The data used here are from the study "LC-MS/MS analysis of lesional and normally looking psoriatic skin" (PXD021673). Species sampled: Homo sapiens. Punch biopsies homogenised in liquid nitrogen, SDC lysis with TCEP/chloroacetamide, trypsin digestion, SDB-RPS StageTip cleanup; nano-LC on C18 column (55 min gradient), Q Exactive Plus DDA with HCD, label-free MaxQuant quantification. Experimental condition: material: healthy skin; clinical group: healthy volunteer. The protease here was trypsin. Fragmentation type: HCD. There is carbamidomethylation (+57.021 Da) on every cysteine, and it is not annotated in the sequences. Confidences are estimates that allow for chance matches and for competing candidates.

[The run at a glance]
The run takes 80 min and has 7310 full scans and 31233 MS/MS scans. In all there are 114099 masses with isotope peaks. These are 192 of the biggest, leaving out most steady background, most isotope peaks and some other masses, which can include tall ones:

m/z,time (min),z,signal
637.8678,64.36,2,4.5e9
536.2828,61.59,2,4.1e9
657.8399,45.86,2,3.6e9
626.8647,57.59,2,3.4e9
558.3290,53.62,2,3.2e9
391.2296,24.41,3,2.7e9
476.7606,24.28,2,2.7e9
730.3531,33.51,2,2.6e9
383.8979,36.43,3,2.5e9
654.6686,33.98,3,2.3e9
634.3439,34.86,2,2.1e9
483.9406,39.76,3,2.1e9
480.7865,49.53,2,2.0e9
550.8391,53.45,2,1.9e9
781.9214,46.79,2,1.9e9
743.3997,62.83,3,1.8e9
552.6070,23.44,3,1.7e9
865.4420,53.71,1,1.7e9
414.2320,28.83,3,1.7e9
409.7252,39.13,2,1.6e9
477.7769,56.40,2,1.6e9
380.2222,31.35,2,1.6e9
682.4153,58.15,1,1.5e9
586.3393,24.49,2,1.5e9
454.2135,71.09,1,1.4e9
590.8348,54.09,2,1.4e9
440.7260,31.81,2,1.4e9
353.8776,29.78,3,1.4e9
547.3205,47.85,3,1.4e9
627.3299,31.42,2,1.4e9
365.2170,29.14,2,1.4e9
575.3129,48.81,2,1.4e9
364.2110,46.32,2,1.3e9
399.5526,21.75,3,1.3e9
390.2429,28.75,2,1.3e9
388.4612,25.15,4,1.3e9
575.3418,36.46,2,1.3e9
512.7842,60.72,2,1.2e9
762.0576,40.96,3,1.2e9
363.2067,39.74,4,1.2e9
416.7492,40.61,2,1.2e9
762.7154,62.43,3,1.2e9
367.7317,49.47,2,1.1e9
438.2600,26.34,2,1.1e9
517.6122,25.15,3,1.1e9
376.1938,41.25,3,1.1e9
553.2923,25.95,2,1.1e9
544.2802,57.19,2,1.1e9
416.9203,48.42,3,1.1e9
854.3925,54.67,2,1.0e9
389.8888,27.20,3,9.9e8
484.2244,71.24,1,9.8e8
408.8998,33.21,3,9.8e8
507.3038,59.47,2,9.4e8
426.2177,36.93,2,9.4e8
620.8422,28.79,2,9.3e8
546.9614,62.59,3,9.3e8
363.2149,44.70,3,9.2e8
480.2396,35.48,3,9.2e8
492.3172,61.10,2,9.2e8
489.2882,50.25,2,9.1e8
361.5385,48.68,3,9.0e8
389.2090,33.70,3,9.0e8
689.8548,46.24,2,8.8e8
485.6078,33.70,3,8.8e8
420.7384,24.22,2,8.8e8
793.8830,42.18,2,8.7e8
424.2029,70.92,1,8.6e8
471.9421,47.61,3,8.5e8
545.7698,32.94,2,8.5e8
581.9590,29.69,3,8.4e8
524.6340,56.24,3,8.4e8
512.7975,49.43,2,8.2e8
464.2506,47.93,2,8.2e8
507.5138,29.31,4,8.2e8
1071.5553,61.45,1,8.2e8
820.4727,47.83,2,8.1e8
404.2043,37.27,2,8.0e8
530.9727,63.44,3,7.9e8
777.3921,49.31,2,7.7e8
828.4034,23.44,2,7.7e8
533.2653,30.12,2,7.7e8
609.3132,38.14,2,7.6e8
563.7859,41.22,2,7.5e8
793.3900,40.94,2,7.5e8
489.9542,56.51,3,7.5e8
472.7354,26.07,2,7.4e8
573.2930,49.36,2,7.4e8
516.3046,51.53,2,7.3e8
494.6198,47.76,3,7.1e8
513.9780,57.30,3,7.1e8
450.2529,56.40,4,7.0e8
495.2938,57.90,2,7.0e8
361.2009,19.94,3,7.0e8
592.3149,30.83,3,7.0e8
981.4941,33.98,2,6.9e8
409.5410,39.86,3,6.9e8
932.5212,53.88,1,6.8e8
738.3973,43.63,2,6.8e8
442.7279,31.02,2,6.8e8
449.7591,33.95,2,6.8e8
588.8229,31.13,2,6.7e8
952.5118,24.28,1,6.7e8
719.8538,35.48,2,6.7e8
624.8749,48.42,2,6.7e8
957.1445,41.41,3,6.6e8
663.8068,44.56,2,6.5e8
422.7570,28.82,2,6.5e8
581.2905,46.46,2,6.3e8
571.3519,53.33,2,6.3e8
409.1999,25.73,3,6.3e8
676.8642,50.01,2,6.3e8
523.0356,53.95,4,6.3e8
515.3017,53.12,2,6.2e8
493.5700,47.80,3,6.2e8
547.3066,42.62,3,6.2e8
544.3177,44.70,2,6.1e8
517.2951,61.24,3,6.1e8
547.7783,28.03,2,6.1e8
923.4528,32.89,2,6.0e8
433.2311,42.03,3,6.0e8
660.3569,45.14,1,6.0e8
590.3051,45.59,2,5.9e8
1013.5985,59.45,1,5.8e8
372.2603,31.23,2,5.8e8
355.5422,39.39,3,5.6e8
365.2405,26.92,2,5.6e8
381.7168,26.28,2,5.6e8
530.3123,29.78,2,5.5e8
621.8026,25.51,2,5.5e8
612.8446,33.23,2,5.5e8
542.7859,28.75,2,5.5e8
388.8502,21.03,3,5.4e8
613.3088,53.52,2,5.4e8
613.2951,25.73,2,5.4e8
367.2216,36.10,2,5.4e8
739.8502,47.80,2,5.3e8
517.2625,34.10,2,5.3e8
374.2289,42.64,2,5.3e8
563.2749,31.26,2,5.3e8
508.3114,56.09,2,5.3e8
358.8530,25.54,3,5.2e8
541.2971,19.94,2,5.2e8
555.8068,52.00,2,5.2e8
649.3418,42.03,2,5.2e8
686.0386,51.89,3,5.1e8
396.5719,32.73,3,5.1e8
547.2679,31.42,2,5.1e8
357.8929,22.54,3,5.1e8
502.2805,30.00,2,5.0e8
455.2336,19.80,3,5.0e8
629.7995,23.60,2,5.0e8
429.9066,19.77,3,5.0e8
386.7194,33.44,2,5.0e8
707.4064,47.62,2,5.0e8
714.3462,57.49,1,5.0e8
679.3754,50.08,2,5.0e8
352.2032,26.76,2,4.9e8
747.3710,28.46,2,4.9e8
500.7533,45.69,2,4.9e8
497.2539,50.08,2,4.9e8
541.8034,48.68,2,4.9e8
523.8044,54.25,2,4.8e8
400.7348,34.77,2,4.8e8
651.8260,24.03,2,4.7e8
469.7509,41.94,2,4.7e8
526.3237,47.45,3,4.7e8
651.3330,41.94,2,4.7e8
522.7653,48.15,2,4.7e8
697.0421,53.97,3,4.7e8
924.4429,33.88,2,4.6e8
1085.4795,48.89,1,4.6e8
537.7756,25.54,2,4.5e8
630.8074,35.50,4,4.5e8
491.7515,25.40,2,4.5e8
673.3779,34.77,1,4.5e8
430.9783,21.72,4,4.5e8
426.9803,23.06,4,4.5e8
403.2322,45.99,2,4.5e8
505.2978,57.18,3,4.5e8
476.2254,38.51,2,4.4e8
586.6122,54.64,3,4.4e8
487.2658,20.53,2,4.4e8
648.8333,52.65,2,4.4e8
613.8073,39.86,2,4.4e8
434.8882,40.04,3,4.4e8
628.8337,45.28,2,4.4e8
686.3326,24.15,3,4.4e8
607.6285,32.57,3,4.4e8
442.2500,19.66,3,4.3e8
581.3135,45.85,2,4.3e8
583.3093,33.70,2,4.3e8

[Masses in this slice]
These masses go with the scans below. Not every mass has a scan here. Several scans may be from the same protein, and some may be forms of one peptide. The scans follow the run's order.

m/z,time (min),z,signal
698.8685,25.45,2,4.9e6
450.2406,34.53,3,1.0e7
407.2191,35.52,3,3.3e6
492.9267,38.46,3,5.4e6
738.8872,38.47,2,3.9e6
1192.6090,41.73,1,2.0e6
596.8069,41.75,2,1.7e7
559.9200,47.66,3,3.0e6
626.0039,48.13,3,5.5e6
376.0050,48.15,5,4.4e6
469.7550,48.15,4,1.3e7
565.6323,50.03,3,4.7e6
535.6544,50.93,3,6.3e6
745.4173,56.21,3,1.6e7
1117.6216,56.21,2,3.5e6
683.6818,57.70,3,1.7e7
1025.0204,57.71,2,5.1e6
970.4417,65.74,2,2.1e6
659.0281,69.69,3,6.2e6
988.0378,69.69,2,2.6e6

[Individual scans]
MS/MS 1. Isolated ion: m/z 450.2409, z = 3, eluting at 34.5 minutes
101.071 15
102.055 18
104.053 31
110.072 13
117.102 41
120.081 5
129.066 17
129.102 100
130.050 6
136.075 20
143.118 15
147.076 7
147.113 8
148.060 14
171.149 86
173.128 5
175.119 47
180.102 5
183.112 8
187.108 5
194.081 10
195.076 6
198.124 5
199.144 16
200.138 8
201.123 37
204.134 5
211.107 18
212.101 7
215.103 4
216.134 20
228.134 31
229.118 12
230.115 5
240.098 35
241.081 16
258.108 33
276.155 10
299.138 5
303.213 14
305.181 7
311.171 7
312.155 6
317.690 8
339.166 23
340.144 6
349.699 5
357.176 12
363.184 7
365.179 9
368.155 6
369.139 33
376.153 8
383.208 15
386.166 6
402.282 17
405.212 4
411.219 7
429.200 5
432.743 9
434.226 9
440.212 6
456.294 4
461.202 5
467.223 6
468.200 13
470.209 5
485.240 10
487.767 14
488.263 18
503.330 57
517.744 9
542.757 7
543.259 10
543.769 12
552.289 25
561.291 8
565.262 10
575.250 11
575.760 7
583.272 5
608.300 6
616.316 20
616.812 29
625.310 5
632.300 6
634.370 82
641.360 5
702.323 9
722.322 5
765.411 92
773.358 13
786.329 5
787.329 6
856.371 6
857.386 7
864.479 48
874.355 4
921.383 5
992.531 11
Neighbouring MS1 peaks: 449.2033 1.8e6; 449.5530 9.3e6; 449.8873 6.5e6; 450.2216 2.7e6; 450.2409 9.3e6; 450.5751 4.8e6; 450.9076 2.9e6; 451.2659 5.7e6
Interpretation: VQEQVMMTVKR
How sure: 0.99
Also possible: none
Peak assignments: 175.119: y1, 303.213: y2, 402.282: y3, 503.330: y4, 634.370: y5, 317.690: y5++, 765.411: y6, 383.208: y6++, 864.479: y7, 432.743: y7++, 992.531: y8, 561.291: y9++, 228.134: b2, 357.176: b3, 485.240: b4, 487.767: y8-H2O++, 488.263: y8-NH3++, 552.289: y9-H2O++, 616.316: y10-H2O++, 616.812: y10-NH3++, 211.107: b2-NH3, 339.166: b3-H2O, 467.223: b4-H2O, 200.138: a2, 173.128: int(TV-CO), 183.112: int(TV-H2O), 201.123: int(TV), 230.115: int(QE-CO), 240.098: int(QE-H2O), 258.108: int(QE), 368.155: int(QEQ-H2O), 386.166: int(QEQ), 101.071: Q immonium, 102.055: E immonium, 104.053: M immonium
Apparently also in the isolation window: VVDLM(+15.99)AHMASKE (3+, m/z 449.55): 148.060: y1, 199.144: b2, 276.155: y2, 363.184: y3, 434.226: y4, 565.262: y5, 702.323: y6, 773.358: y7

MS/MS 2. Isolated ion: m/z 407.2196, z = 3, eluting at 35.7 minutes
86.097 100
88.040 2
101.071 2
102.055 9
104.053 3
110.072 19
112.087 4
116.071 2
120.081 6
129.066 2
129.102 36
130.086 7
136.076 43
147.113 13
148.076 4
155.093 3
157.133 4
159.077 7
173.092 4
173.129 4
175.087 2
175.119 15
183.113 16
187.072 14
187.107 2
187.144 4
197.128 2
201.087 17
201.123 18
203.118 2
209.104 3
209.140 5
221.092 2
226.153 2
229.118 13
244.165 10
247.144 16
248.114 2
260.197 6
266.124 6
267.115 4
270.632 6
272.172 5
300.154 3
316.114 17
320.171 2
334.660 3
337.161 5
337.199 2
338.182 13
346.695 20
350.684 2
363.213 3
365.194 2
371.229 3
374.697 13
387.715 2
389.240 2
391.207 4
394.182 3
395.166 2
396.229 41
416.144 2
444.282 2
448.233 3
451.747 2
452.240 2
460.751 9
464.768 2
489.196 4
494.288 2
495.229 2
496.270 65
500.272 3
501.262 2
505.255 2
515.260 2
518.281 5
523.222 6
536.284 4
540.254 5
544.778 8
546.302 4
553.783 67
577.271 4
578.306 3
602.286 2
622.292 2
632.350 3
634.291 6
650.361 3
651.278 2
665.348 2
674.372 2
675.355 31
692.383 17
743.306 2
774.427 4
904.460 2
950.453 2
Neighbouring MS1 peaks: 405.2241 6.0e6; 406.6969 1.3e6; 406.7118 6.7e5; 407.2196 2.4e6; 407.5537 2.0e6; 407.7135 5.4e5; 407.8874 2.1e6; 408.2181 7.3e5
Interpretation: LDAEVPTRYR
How sure: 0.99
Also possible: none
Peak assignments: 175.119: y1, 338.182: y2, 494.288: y3, 692.383: y5, 346.695: y5++, 396.229: y6++, 460.751: y7++, 496.270: y8++, 553.783: y9++, 229.118: b2, 300.154: b3, 320.171: y2-H2O, 578.306: y4-NH3, 674.372: y5-H2O, 675.355: y5-NH3, 774.427: y6-NH3, 387.715: y6-NH3++, 451.747: y7-H2O++, 452.240: y7-NH3++, 544.778: y9-H2O++, 201.123: a2, 159.077: int(DA-CO), 173.092: int(AE-CO), 187.072: int(DA), 197.128: int(VP), 201.087: int(AE), 316.114: int(DAE), 86.097: L/I immonium, 88.040: D immonium, 102.055: E immonium, 112.087: R-NH3 immonium, 136.076: Y immonium

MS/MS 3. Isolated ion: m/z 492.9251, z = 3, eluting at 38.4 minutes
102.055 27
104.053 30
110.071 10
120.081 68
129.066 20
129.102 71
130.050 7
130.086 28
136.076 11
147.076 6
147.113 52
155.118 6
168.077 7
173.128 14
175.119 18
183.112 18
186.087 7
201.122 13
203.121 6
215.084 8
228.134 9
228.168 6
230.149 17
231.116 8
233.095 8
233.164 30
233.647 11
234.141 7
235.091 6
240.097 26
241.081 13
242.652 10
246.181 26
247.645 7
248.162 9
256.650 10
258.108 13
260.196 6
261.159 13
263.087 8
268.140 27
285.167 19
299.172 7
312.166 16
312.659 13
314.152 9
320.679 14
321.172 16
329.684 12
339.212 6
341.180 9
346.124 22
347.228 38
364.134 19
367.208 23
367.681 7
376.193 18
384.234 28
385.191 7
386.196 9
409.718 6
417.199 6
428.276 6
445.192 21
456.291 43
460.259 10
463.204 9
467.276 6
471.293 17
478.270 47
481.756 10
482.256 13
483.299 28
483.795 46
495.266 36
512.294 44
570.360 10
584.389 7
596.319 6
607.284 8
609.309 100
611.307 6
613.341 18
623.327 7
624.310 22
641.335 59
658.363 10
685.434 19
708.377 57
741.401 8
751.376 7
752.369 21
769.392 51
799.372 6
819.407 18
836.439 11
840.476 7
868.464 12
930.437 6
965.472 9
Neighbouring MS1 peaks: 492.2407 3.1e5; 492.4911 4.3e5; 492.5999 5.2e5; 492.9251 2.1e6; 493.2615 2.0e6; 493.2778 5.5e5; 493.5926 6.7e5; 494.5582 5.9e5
Interpretation: QRVQEQVMMTVK
How sure: 0.99
Also possible: none
Peak assignments: 147.113: y1, 246.181: y2, 347.228: y3, 478.270: y4, 609.309: y5, 708.377: y6, 836.439: y7, 965.472: y8, 285.167: b2, 384.234: b3, 512.294: b4, 256.650: b4++, 641.335: b5, 321.172: b5++, 769.392: b6, 868.464: b7, 129.102: y1-H2O, 130.086: y1-NH3, 228.168: y2-H2O, 460.259: y4-H2O, 819.407: y7-NH3, 409.718: y7-H2O++, 268.140: b2-NH3, 367.208: b3-NH3, 495.266: b4-NH3, 247.645: b4-H2O++, 623.327: b5-H2O, 624.310: b5-NH3, 312.166: b5-H2O++, 312.659: b5-NH3++, 751.376: b6-H2O, 752.369: b6-NH3, 376.193: b6-H2O++, 613.341: a5, 741.401: a6, 173.128: int(TV-CO), 183.112: int(TV-H2O), 201.122: int(TV), 203.121: int(VM-CO), 215.084: int(MT-H2O), 228.134: int(VQ), 231.116: int(VM), 233.095: int(MT), 235.091: int(MM-CO), 240.097: int(QE-H2O), 258.108: int(QE), 263.087: int(MM), 346.124: int(MMT-H2O), 364.134: int(MMT), 463.204: int(VMMT), 102.055: E immonium, 104.053: M immonium

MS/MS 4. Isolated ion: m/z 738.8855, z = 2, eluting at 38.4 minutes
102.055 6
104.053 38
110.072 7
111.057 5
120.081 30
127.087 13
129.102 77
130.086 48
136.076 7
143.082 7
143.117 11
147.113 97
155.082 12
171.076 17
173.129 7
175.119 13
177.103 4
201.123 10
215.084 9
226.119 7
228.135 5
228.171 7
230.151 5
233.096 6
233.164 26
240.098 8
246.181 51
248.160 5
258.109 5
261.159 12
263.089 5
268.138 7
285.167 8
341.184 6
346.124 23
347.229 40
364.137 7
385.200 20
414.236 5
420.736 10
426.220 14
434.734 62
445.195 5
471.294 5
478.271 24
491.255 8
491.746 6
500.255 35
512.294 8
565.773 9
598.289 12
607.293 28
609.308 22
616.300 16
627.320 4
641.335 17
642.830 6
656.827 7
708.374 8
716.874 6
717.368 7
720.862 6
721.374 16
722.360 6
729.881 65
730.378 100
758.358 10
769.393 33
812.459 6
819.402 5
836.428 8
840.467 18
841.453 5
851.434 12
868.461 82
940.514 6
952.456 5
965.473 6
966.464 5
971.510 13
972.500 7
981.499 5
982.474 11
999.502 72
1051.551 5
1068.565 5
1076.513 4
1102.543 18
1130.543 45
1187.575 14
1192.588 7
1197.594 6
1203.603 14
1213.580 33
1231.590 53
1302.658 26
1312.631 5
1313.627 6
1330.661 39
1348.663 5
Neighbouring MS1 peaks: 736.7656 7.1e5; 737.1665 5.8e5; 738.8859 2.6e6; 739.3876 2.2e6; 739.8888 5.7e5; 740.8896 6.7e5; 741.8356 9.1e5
The same neutral mass as scan 3, at another charge and at about the same time. The peaks in common include scan 3's y1, y2, y3, y4, y5, y6, y7 and y8.
Interpretation: QRVQEQVMMTVK
How sure: 0.99
Also possible: none
Peak assignments: 147.113: y1, 246.181: y2, 347.229: y3, 478.271: y4, 609.308: y5, 708.374: y6, 836.428: y7, 965.473: y8, 285.167: b2, 512.294: b4, 641.335: b5, 769.393: b6, 385.200: b6++, 868.461: b7, 434.734: b7++, 999.502: b8, 500.255: b8++, 1130.543: b9, 565.773: b9++, 1231.590: b10, 616.300: b10++, 1330.661: b11, 129.102: y1-H2O, 130.086: y1-NH3, 228.171: y2-H2O, 819.402: y7-NH3, 1076.513: y9-NH3, 268.138: b2-NH3, 851.434: b7-NH3, 426.220: b7-NH3++, 981.499: b8-H2O, 982.474: b8-NH3, 491.746: b8-NH3++, 1213.580: b10-H2O, 607.293: b10-H2O++, 1313.627: b11-NH3, 656.827: b11-H2O++, 840.467: a7, 971.510: a8, 1102.543: a9, 1203.603: a10, 1302.658: a11, 729.881: p-H2O++, 730.378: p-NH3++, 173.129: int(TV-CO), 201.123: int(TV), 215.084: int(MT-H2O), 228.135: int(VQ), 233.096: int(MT), 240.098: int(QE-H2O), 258.109: int(QE), 263.089: int(MM), 346.124: int(MMT-H2O), 364.137: int(MMT), 102.055: E immonium, 104.053: M immonium

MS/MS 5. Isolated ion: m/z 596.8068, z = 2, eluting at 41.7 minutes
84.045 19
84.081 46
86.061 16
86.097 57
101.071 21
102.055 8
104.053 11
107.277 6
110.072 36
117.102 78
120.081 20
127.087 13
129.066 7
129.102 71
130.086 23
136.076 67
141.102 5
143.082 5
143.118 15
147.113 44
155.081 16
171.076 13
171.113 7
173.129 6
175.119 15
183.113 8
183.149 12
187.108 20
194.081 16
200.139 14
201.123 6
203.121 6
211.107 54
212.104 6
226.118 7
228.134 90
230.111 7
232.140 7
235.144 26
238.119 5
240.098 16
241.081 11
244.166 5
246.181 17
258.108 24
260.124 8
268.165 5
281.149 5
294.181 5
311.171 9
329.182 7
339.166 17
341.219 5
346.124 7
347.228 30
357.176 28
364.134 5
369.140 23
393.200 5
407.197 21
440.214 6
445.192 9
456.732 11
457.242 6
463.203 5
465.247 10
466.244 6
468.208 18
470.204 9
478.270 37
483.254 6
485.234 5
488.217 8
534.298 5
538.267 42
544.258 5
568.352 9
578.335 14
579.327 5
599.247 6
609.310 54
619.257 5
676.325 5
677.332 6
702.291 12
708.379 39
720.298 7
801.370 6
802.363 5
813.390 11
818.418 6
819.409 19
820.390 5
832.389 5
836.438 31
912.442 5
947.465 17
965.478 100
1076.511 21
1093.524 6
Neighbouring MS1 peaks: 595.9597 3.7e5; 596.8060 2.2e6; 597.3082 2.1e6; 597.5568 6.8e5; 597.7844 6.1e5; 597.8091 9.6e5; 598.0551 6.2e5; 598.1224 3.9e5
Against scan 1, this peptide measures about 156.10 Da lighter. The peaks in common include scan 1's b2, b3 and b4. Moved by the same mass: scan 1's y2 to 147.113 (y1 here), y3 to 246.181 (y2 here), y4 to 347.228 (y3 here), y5 to 478.270 (y4 here), y6 to 609.310 (y5 here).
Interpretation: VQEQVMMTVK
How sure: 0.99
Also possible: none
Peak assignments: 147.113: y1, 246.181: y2, 347.228: y3, 478.270: y4, 609.310: y5, 708.379: y6, 836.438: y7, 965.478: y8, 228.134: b2, 357.176: b3, 485.234: b4, 129.102: y1-H2O, 130.086: y1-NH3, 818.418: y7-H2O, 819.409: y7-NH3, 947.465: y8-H2O, 1076.511: y9-NH3, 538.267: y9-H2O++, 211.107: b2-NH3, 339.166: b3-H2O, 468.208: b4-NH3, 200.139: a2, 329.182: a3, 457.242: a4, 173.129: int(TV-CO), 183.113: int(TV-H2O), 201.123: int(TV), 230.111: int(QE-CO), 240.098: int(QE-H2O), 258.108: int(QE), 346.124: int(MMT-H2O), 364.134: int(MMT), 463.203: int(VMMT), 488.217: int(EQVM), 84.045: E-H2O immonium, 84.081: K-NH3 immonium, 101.071: Q immonium, 102.055: E immonium, 104.053: M immonium

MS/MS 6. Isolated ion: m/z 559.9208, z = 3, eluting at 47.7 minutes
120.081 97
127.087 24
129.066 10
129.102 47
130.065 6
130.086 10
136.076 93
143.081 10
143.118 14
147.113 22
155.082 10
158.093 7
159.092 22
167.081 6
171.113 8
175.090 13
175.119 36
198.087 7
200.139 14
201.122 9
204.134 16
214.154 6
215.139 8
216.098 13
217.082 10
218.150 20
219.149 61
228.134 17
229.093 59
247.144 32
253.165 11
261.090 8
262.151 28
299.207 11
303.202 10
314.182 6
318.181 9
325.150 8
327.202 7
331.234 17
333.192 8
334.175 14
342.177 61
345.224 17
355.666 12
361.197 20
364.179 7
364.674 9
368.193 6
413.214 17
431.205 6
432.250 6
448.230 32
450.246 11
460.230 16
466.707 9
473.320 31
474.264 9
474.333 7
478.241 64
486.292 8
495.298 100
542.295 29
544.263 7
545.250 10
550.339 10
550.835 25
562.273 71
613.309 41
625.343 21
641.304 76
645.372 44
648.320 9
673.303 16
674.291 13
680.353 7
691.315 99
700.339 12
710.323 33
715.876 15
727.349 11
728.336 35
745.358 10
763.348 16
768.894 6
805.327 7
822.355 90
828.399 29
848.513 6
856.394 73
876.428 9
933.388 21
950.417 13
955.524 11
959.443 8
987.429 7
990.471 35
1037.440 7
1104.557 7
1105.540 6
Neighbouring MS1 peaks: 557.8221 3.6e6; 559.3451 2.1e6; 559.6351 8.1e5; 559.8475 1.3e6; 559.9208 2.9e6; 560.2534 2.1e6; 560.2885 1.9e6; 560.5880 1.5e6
Interpretation: RFSSYSQMENWSR
How sure: 0.99
Also possible: none
Peak assignments: 175.119: y1, 262.151: y2, 448.230: y3, 562.273: y4, 691.315: y5, 822.355: y6, 950.417: y7, 1037.440: y8, 478.241: b4, 641.304: b5, 728.336: b6, 364.674: b6++, 856.394: b7, 987.429: b8, 158.093: y1-NH3, 431.205: y3-NH3, 544.263: y4-H2O, 545.250: y4-NH3, 673.303: y5-H2O, 674.291: y5-NH3, 805.327: y6-NH3, 933.388: y7-NH3, 466.707: y7-H2O++, 460.230: b4-H2O, 710.323: b6-H2O, 355.666: b6-H2O++, 450.246: a4, 613.309: a5, 700.339: a6, 828.399: a7, 959.443: a8, 198.087: int(SQ-H2O), 216.098: int(SQ), 261.090: int(ME), 120.081: F immonium, 136.076: Y immonium, 159.092: W immonium

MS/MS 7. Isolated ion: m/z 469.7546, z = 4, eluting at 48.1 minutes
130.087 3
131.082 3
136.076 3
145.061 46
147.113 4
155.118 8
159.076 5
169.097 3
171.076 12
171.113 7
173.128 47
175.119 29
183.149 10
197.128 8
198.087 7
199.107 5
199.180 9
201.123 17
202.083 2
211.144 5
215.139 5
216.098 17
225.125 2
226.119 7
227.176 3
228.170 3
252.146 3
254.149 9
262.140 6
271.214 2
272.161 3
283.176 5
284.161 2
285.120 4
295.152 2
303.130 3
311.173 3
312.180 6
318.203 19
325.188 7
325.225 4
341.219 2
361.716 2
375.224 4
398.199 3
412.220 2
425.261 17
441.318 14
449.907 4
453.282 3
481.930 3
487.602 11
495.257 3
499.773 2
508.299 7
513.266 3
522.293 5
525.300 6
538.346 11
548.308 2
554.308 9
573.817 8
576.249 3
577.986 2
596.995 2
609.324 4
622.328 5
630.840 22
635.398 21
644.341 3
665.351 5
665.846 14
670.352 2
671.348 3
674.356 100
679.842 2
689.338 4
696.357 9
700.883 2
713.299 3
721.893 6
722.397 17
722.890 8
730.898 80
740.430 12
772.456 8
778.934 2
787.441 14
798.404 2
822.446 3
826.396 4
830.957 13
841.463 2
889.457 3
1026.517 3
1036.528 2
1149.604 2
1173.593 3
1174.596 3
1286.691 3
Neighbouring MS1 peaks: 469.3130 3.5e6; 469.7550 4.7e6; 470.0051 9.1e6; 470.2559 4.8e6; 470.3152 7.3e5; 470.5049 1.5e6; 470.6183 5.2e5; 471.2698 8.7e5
Interpretation: SGASLLSNMSRHPLLHR
How sure: 0.99
Also possible: none
Peak assignments: 175.119: y1, 312.180: y2, 425.261: y3, 538.346: y4, 635.398: y5, 318.203: y5++, 772.456: y6, 508.299: y8++, 573.817: y9++, 630.840: y10++, 674.356: y11++, 449.907: y11+++, 730.898: y12++, 487.602: y12+++, 787.441: y13++, 525.300: y13+++, 830.957: y14++, 554.308: y14+++, 577.986: y15+++, 596.995: y16+++, 145.061: b2, 216.098: b3, 303.130: b4, 295.152: y2-NH3, 622.328: y10-NH3++, 665.351: y11-H2O++, 665.846: y11-NH3++, 721.893: y12-H2O++, 778.934: y13-NH3++, 822.446: y14-NH3++, 198.087: b3-H2O, 285.120: b4-H2O, 398.199: b5-H2O, 131.082: int(AS-CO), 159.076: int(AS), 173.128: int(SL-CO), 183.149: int(PL-CO), 199.180: int(LL-CO), 201.123: int(SL), 202.083: int(SN), 211.144: int(PL), 227.176: int(LL), 254.149: int(ASL-H2O), 272.161: int(ASL)

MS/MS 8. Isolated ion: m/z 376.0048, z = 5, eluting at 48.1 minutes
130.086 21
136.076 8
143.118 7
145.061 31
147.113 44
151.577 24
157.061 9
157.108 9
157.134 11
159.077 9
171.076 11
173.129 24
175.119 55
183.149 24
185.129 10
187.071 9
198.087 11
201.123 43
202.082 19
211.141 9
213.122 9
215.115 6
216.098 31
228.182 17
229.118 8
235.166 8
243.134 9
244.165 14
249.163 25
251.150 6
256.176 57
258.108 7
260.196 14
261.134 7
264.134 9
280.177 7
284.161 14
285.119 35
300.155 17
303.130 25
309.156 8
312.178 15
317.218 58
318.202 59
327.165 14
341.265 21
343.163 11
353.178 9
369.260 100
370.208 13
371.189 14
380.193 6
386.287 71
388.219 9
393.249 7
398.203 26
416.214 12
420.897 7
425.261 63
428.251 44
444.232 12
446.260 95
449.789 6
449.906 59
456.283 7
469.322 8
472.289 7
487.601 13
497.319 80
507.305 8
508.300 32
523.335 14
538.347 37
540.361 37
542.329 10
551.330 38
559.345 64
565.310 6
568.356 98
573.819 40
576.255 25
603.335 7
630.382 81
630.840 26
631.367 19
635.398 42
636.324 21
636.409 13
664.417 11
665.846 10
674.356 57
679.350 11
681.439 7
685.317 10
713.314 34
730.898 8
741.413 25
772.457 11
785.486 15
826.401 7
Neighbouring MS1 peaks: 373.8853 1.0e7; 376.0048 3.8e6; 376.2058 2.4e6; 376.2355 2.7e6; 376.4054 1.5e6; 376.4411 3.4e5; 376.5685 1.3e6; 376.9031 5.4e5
The same neutral mass as scan 7, in a different charge state and at about the same time. The peaks in common include that scan's y6, y8++, y9++, y10++, y11++, y11+++, y12++ and y12+++.
Interpretation: SGASLLSNMSRHPLLHR
How sure: 0.99
Also possible: none
Peak assignments: 175.119: y1, 312.178: y2, 425.261: y3, 538.347: y4, 635.398: y5, 318.202: y5++, 772.457: y6, 508.300: y8++, 573.819: y9++, 630.840: y10++, 420.897: y10+++, 674.356: y11++, 449.906: y11+++, 730.898: y12++, 487.601: y12+++, 145.061: b2, 216.098: b3, 303.130: b4, 416.214: b5, 157.108: y1-H2O, 565.310: y9-NH3++, 665.846: y11-NH3++, 198.087: b3-H2O, 285.119: b4-H2O, 398.203: b5-H2O, 388.219: a5, 428.251: int(LLSN)

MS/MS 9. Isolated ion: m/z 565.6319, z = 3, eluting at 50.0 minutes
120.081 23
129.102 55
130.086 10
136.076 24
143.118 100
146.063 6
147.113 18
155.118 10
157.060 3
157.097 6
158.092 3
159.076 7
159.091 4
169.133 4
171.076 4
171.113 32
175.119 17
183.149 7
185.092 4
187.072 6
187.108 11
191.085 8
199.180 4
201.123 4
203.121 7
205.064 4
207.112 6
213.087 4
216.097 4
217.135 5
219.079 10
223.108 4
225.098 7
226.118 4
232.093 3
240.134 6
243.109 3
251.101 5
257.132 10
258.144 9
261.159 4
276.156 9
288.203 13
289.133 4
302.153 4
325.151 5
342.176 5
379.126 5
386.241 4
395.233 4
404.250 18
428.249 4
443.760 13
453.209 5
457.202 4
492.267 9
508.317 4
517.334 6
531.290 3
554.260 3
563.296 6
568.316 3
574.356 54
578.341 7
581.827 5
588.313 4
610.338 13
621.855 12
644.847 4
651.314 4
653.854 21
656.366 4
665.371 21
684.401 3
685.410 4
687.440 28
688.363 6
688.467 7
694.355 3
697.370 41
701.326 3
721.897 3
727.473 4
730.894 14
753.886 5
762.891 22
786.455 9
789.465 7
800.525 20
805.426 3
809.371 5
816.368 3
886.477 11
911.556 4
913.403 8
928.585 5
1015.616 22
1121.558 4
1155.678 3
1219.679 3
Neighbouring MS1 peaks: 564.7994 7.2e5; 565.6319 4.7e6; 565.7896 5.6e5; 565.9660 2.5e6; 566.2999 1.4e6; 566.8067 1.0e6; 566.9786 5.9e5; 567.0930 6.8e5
Interpretation: GLMSSGM(+15.99)SQLIGLKEK
How sure: 0.99
Also possible: none
Peak assignments: 147.113: y1, 276.156: y2, 404.250: y3, 517.334: y4, 574.356: y5, 687.440: y6, 800.525: y7, 928.585: y8, 1015.616: y9, 581.827: y10++, 1219.679: y11, 610.338: y11++, 653.854: y12++, 697.370: y13++, 762.891: y14++, 171.113: b2, 302.153: b3, 129.102: y1-H2O, 130.086: y1-NH3, 258.144: y2-H2O, 386.241: y3-H2O, 911.556: y8-NH3, 1155.678: y11-CH4SO, 578.341: y11-CH4SO++, 621.855: y12-CH4SO++, 644.847: y12-H2O++, 665.371: y13-CH4SO++, 688.363: y13-H2O++, 730.894: y14-CH4SO++, 753.886: y14-H2O++, 143.118: a2, 191.085: int(MS-CO), 205.064: int(GM(+15.99)), 216.097: int(SQ), 219.079: int(MS), 232.093: int(SSG), 379.126: int(SSGM(+15.99)), 428.249: int(GLKE)

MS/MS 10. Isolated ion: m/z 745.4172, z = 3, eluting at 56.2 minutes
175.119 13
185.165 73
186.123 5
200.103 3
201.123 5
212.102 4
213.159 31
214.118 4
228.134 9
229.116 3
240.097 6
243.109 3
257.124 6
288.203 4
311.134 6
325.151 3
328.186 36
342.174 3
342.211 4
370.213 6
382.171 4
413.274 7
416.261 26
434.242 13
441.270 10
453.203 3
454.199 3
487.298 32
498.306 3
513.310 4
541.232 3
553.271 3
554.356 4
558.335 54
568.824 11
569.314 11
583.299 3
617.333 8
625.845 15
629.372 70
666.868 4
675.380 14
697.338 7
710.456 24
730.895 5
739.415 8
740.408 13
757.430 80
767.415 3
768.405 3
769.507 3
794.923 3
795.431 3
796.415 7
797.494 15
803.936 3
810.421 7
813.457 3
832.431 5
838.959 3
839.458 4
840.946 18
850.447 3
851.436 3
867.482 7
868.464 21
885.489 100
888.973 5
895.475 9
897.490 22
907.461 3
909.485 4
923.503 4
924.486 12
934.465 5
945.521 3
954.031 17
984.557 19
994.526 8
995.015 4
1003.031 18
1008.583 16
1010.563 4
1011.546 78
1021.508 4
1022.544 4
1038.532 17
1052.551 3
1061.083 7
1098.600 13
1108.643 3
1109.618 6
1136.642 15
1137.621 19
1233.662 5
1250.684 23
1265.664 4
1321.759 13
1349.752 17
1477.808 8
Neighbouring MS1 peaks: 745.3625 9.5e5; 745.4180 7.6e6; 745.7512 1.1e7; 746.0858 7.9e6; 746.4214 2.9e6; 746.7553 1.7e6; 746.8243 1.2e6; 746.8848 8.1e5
Interpretation: LVDLLRSPNQNVQQAAAGALR
How sure: 0.99
Also possible: none
Peak assignments: 175.119: y1, 288.203: y2, 416.261: y4, 487.298: y5, 558.335: y6, 629.372: y7, 757.430: y8, 885.489: y9, 984.557: y10, 1098.600: y11, 840.946: y16++, 897.490: y17++, 954.031: y18++, 1011.546: y19++, 1061.083: y20++, 213.159: b2, 328.186: b3, 441.270: b4, 554.356: b5, 710.456: b6, 797.494: b7, 1008.583: b9, 1136.642: b10, 568.824: b10++, 1250.684: b11, 625.845: b11++, 1349.752: b12, 675.380: b12++, 1477.808: b13, 739.415: b13++, 838.959: b15++, 342.211: y3-NH3, 740.408: y8-NH3, 868.464: y9-NH3, 832.431: y16-NH3++, 888.973: y17-NH3++, 945.521: y18-NH3++, 1003.031: y19-NH3++, 1233.662: b11-NH3, 617.333: b11-NH3++, 666.868: b12-NH3++, 730.895: b13-NH3++, 794.923: b14-NH3++, 185.165: a2, 413.274: a4, 1108.643: a10, 1321.759: a12, 186.123: int(NV-CO), 200.103: int(QA), 201.123: int(DL-CO), 212.102: int(PN), 214.118: int(NV), 228.134: int(VQ), 229.116: int(DL), 243.109: int(NQ), 257.124: int(QQ), 342.174: int(QNV), 498.306: int(DLLR), 553.271: int(PNQNV), 795.431: b14-NH3++ 13C, 839.458: b15++ 13C

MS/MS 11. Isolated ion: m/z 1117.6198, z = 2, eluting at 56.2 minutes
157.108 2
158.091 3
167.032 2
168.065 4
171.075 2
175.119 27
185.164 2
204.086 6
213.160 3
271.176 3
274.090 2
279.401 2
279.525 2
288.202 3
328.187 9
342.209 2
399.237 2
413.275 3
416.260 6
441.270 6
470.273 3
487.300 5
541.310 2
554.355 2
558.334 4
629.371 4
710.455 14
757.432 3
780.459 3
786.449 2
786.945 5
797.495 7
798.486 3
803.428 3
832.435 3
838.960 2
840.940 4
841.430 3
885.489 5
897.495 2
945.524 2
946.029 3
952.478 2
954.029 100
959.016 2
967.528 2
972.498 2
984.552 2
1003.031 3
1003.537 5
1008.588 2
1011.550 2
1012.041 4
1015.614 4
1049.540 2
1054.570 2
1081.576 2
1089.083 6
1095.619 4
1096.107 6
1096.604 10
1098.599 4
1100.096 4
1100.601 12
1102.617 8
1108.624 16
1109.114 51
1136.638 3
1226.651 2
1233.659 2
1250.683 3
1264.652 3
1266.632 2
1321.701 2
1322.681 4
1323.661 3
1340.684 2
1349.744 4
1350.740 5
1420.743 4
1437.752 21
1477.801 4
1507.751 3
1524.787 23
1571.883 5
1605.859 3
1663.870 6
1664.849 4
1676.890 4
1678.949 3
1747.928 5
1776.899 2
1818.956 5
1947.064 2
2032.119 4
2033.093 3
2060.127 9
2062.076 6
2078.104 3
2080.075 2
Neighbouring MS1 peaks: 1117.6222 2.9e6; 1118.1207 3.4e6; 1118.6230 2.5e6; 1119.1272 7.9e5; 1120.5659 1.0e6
The same neutral mass as scan 10, in a different charge state and at about the same time. The peaks in common include scan 10's y8, y9, y10, y11, y16++, y17++, y18++ and y19++.
Interpretation: LVDLLRSPNQNVQQAAAGALR
How sure: 0.99
Also possible: none
Peak assignments: 175.119: y1, 288.202: y2, 416.260: y4, 487.300: y5, 558.334: y6, 629.371: y7, 757.432: y8, 885.489: y9, 984.552: y10, 1098.599: y11, 1226.651: y12, 1340.684: y13, 1437.752: y14, 1524.787: y15, 840.940: y16++, 897.495: y17++, 954.029: y18++, 1011.550: y19++, 213.160: b2, 328.187: b3, 441.270: b4, 554.355: b5, 710.455: b6, 797.495: b7, 1008.588: b9, 1136.638: b10, 1250.683: b11, 1349.744: b12, 1477.801: b13, 1605.859: b14, 803.428: b14++, 1676.890: b15, 838.960: b15++, 1747.928: b16, 1818.956: b17, 1947.064: b19, 2060.127: b20, 157.108: y1-H2O, 158.091: y1-NH3, 271.176: y2-NH3, 342.209: y3-NH3, 399.237: y4-NH3, 470.273: y5-NH3, 541.310: y6-NH3, 967.528: y10-NH3, 1081.576: y11-NH3, 1323.661: y13-NH3, 1420.743: y14-NH3, 1507.751: y15-NH3, 1663.870: y16-NH3, 832.435: y16-NH3++, 945.524: y18-NH3++, 1003.031: y19-NH3++, 780.459: b7-NH3, 1233.659: b11-NH3, 185.164: a2, 413.275: a4, 2032.119: a20, 1108.624: p-H2O++, 1109.114: p-NH3++, 946.029: y18-NH3++ 13C, 1003.537: y19-NH3++ 13C, 1350.740: b12 13C

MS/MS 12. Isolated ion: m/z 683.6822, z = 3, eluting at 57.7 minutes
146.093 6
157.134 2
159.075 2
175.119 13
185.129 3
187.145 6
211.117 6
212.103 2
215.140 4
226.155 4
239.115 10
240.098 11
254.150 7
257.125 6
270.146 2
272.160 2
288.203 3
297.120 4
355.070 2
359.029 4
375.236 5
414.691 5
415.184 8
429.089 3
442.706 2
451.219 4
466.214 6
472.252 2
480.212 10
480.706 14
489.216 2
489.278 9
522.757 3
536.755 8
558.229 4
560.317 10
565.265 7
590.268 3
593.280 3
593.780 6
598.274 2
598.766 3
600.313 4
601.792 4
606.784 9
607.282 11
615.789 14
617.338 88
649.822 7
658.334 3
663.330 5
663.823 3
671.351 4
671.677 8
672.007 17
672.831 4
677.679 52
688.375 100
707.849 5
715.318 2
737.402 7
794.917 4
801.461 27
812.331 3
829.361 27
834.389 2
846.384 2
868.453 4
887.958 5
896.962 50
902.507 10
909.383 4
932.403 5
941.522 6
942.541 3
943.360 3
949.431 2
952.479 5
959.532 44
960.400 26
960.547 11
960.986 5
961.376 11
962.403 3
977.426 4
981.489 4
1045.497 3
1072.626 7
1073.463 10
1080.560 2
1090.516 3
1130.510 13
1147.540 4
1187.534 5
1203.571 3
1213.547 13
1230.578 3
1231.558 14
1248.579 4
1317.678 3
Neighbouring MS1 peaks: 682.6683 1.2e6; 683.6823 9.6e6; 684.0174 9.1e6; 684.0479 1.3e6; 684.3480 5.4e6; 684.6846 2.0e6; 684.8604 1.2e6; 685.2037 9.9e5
Interpretation: QQGFDRNMLGTLAGANSLR
How sure: 0.99
Also possible: none
Peak assignments: 175.119: y1, 288.203: y2, 375.236: y3, 489.278: y4, 560.317: y5, 617.338: y6, 688.375: y7, 801.461: y8, 902.507: y9, 959.532: y10, 737.402: y14++, 794.917: y15++, 868.453: y16++, 896.962: y17++, 960.986: y18++, 257.125: b2, 846.384: b7, 977.426: b8, 489.216: b8++, 1090.516: b9, 1147.540: b10, 1248.579: b11, 472.252: y4-NH3, 600.313: y6-NH3, 671.351: y7-NH3, 941.522: y10-H2O, 887.958: y17-H2O++, 952.479: y18-NH3++, 239.115: b2-H2O, 240.098: b2-NH3, 297.120: b3-NH3, 558.229: b5-H2O, 715.318: b6-NH3, 829.361: b7-NH3, 414.691: b7-H2O++, 415.184: b7-NH3++, 960.400: b8-NH3, 480.212: b8-H2O++, 480.706: b8-NH3++, 536.755: b9-H2O++, 1130.510: b10-NH3, 565.265: b10-H2O++, 1230.578: b11-H2O, 1231.558: b11-NH3, 615.789: b11-H2O++, 672.831: b12-NH3++, 707.849: b13-H2O++, 949.431: a8, 677.679: p-H2O+++, 157.134: int(LA-CO), 159.075: int(GT), 185.129: int(LA), 187.145: int(TL-CO), 215.140: int(TL), 254.150: int(LGT-H2O), 272.160: int(LGT)

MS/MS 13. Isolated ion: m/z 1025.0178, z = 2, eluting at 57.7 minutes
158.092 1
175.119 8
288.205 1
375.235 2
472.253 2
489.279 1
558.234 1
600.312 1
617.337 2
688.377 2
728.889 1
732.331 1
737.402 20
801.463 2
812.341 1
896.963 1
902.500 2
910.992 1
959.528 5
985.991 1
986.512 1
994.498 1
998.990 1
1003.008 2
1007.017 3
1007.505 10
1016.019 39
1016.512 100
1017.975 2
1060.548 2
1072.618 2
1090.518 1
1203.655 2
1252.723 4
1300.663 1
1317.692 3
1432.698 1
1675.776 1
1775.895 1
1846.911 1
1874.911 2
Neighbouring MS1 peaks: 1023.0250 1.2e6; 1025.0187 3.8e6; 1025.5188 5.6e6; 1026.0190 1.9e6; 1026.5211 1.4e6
The same neutral mass as scan 12, in a different charge state and at about the same time. Recurring here: that scan's y4, y6, y7, y8, y9, y10, y14++ and y17++.
Interpretation: QQGFDRNMLGTLAGANSLR
How sure: 0.99
Also possible: none
Peak assignments: 175.119: y1, 288.205: y2, 375.235: y3, 489.279: y4, 617.337: y6, 688.377: y7, 801.463: y8, 902.500: y9, 959.528: y10, 1072.618: y11, 1203.655: y12, 1317.692: y13, 737.402: y14++, 896.963: y17++, 732.331: b6, 1090.518: b9, 1432.698: b13, 1874.911: b18, 158.092: y1-NH3, 472.253: y4-NH3, 600.312: y6-NH3, 1300.663: y13-NH3, 728.889: y14-NH3++, 1775.895: y17-NH3, 558.234: b5-H2O, 1016.019: p-H2O++, 1016.512: p-NH3++

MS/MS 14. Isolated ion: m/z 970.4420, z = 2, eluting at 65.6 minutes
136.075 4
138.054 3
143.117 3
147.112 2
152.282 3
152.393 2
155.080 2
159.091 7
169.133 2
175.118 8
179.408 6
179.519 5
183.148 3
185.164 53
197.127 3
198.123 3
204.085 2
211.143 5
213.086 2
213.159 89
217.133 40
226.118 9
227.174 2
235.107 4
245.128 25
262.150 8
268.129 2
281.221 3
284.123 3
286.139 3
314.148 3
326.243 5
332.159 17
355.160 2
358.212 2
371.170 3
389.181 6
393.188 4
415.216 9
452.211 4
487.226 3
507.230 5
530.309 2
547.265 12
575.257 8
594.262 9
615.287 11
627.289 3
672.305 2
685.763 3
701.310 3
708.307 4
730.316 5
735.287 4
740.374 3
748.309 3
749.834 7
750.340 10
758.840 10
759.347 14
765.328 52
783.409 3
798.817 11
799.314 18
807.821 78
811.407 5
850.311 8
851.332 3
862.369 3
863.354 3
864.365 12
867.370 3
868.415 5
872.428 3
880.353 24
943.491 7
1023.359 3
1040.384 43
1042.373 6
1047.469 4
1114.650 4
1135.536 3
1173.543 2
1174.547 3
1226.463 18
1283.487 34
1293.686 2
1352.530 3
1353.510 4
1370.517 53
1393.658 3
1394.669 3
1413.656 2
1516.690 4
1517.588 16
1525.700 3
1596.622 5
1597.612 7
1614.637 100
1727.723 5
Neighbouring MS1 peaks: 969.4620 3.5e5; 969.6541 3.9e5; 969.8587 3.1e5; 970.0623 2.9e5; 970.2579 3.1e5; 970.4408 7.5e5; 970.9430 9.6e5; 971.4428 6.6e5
Interpretation: VIIPFSGWCDGNSNMSR
How sure: 0.99
Also possible: none
Peak assignments: 175.118: y1, 262.150: y2, 393.188: y3, 507.230: y4, 594.262: y5, 708.307: y6, 765.328: y7, 880.353: y8, 1040.384: y9, 1226.463: y10, 1283.487: y11, 1370.517: y12, 685.763: y12++, 1517.588: y13, 1614.637: y14, 807.821: y14++, 1727.723: y15, 864.365: y15++, 213.159: b2, 326.243: b3, 748.309: y7-NH3, 1023.359: y9-NH3, 1596.622: y14-H2O, 1597.612: y14-NH3, 798.817: y14-H2O++, 799.314: y14-NH3++, 185.164: a2, 183.148: int(IP-CO), 211.143: int(IP), 217.133: int(PF-CO), 227.174: int(II), 235.107: int(FS), 245.128: int(PF), 314.148: int(PFS-H2O), 332.159: int(PFS), 358.212: int(IPF), 389.181: int(PFSG), 575.257: int(PFSGW), 735.287: int(PFSGWC), 159.091: W immonium

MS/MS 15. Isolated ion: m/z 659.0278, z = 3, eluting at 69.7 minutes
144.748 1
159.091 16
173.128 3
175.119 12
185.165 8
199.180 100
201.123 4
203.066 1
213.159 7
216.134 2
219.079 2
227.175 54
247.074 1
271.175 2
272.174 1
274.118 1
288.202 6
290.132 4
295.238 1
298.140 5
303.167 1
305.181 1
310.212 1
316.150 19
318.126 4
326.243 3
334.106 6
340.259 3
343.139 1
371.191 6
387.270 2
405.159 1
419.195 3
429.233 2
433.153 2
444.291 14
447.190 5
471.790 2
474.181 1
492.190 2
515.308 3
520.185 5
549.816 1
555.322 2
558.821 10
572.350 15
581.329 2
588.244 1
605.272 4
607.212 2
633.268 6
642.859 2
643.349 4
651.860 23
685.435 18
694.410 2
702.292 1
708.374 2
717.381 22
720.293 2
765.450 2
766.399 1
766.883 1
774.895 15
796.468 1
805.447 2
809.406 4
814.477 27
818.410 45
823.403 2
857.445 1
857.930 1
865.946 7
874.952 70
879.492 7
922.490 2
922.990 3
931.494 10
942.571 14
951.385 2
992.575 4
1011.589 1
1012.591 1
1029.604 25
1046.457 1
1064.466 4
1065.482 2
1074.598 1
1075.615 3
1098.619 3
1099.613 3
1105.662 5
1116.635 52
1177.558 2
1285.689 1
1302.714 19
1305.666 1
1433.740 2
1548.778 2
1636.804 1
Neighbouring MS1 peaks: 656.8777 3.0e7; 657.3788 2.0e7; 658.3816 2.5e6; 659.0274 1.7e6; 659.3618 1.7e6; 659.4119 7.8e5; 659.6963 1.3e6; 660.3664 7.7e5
Interpretation: LLLSDMWSSKELQGVLR
How sure: 0.99
Also possible: none
Peak assignments: 175.119: y1, 288.202: y2, 387.270: y3, 444.291: y4, 572.350: y5, 685.435: y6, 814.477: y7, 942.571: y8, 471.790: y8++, 1029.604: y9, 515.308: y9++, 1116.635: y10, 558.821: y10++, 1302.714: y11, 651.860: y11++, 717.381: y12++, 1548.778: y13, 774.895: y13++, 818.410: y14++, 874.952: y15++, 931.494: y16++, 227.175: b2, 340.259: b3, 766.399: b13++, 271.175: y2-NH3, 555.322: y5-NH3, 796.468: y7-H2O, 1011.589: y9-H2O, 1098.619: y10-H2O, 1099.613: y10-NH3, 549.816: y10-H2O++, 1285.689: y11-NH3, 642.859: y11-H2O++, 643.349: y11-NH3++, 708.374: y12-H2O++, 809.406: y14-H2O++, 865.946: y15-H2O++, 922.490: y16-H2O++, 199.180: a2, 173.128: int(LS-CO), 201.123: int(LS), 203.066: int(SD), 216.134: int(SK), 219.079: int(DM-CO), 247.074: int(DM), 274.118: int(WS), 290.132: int(MW-CO), 298.140: int(LSD-H2O), 303.167: int(SSK), 316.150: int(LSD), 318.126: int(MW), 334.106: int(SDM), 371.191: int(ELQ), 405.159: int(MWS), 429.233: int(LLSD), 433.153: int(DMW), 447.190: int(LSDM), 492.190: int(MWSS), 520.185: int(SDMW), 159.091: W immonium, 922.990: y16-H2O++ 13C, 1012.591: y9-H2O 13C
Apparently also in the isolation window: LVLLNAIYLSAK (2+, m/z 659.41): 213.159: b2, 305.181: y3, 326.243: b3, 581.329: y5, 694.410: y6, 765.450: y7, 879.492: y8, 992.575: y9, 1105.662: y10

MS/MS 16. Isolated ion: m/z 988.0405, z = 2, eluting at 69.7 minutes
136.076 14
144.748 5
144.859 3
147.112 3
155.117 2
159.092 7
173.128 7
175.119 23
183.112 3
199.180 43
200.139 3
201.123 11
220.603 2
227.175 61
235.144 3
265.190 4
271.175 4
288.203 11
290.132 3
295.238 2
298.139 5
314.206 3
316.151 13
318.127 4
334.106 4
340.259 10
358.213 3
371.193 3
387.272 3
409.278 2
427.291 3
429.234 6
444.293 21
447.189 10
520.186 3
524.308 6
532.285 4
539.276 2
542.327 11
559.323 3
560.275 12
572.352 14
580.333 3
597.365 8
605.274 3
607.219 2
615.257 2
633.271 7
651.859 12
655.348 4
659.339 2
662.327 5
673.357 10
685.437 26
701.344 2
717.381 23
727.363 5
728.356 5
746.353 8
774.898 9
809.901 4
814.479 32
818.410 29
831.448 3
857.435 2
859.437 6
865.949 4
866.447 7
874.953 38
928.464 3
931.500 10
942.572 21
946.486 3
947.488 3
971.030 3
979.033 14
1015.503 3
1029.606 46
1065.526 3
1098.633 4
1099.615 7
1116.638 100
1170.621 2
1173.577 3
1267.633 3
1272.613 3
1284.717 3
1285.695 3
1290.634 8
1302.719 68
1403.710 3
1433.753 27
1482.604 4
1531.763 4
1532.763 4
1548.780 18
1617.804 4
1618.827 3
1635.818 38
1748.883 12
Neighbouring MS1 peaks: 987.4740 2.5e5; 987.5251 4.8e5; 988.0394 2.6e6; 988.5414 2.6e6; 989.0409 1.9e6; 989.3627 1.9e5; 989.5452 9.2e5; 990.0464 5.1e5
The same neutral mass as scan 15, at another charge and at about the same time. The peaks in common include that scan's y11, y11++, y12++, y13, y13++, y14++, y15++ and y16++.
Interpretation: LLLSDMWSSKELQGVLR
How sure: 0.99
Also possible: none
Peak assignments: 175.119: y1, 288.203: y2, 387.272: y3, 444.293: y4, 572.352: y5, 685.437: y6, 814.479: y7, 942.572: y8, 1029.606: y9, 1116.638: y10, 1302.719: y11, 651.859: y11++, 1433.753: y12, 717.381: y12++, 1548.780: y13, 774.898: y13++, 1635.818: y14, 818.410: y14++, 1748.883: y15, 874.953: y15++, 931.500: y16++, 227.175: b2, 340.259: b3, 427.291: b4, 673.357: b6, 859.437: b7, 1290.634: b11, 1403.710: b12, 271.175: y2-NH3, 1098.633: y10-H2O, 1099.615: y10-NH3, 1284.717: y11-H2O, 1285.695: y11-NH3, 1617.804: y14-H2O, 809.901: y14-NH3++, 865.949: y15-H2O++, 866.447: y15-NH3++, 409.278: b4-H2O, 524.308: b5-H2O, 655.348: b6-H2O, 928.464: b8-H2O, 199.180: a2, 831.448: a7, 979.033: p-H2O++, 173.128: int(LS-CO), 183.112: int(LS-H2O), 201.123: int(LS), 290.132: int(MW-CO), 298.139: int(LSD-H2O), 314.206: int(LLS), 316.151: int(LSD), 318.127: int(MW), 334.106: int(SDM), 371.193: int(ELQ), 429.234: int(LLSD), 447.189: int(LSDM), 520.186: int(SDMW), 159.092: W immonium

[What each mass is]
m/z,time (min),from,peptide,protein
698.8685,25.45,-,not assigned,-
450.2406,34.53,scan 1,VQEQVMMTVKR,PKP1
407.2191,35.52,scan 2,LDAEVPTRYR,PKP1
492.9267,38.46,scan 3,QRVQEQVMMTVK,PKP1
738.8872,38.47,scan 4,QRVQEQVMMTVK,PKP1
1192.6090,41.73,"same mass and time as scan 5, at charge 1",VQEQVMMTVK,PKP1
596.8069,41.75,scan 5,VQEQVMMTVK,PKP1
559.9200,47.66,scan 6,RFSSYSQMENWSR,PKP1
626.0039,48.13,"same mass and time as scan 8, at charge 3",SGASLLSNMSRHPLLHR,PKP1
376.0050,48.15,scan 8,SGASLLSNMSRHPLLHR,PKP1
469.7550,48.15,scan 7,SGASLLSNMSRHPLLHR,PKP1
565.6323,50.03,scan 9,GLMSSGM(+15.99)SQLIGLKEK,PKP1
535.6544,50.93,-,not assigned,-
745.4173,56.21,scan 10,LVDLLRSPNQNVQQAAAGALR,PKP1
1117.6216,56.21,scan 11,LVDLLRSPNQNVQQAAAGALR,PKP1
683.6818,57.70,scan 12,QQGFDRNMLGTLAGANSLR,PKP1
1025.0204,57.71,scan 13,QQGFDRNMLGTLAGANSLR,PKP1
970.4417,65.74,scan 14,VIIPFSGWCDGNSNMSR,PKP1
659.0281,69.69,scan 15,LLLSDMWSSKELQGVLR,PKP1
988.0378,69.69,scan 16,LLLSDMWSSKELQGVLR,PKP1

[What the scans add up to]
- Scans 1, 2, 3, 4, 5, 6, 7, 8, 9, 10, 11, 12, 13, 14, 15 and 16: 11 peptides of Plakophilin-1 (PKP1, Q13835). These scans cover residues 39-51, 116-128, 292-312, 379-395, 486-495, 580-595, 614-630 and 706-741 of its 747 residues.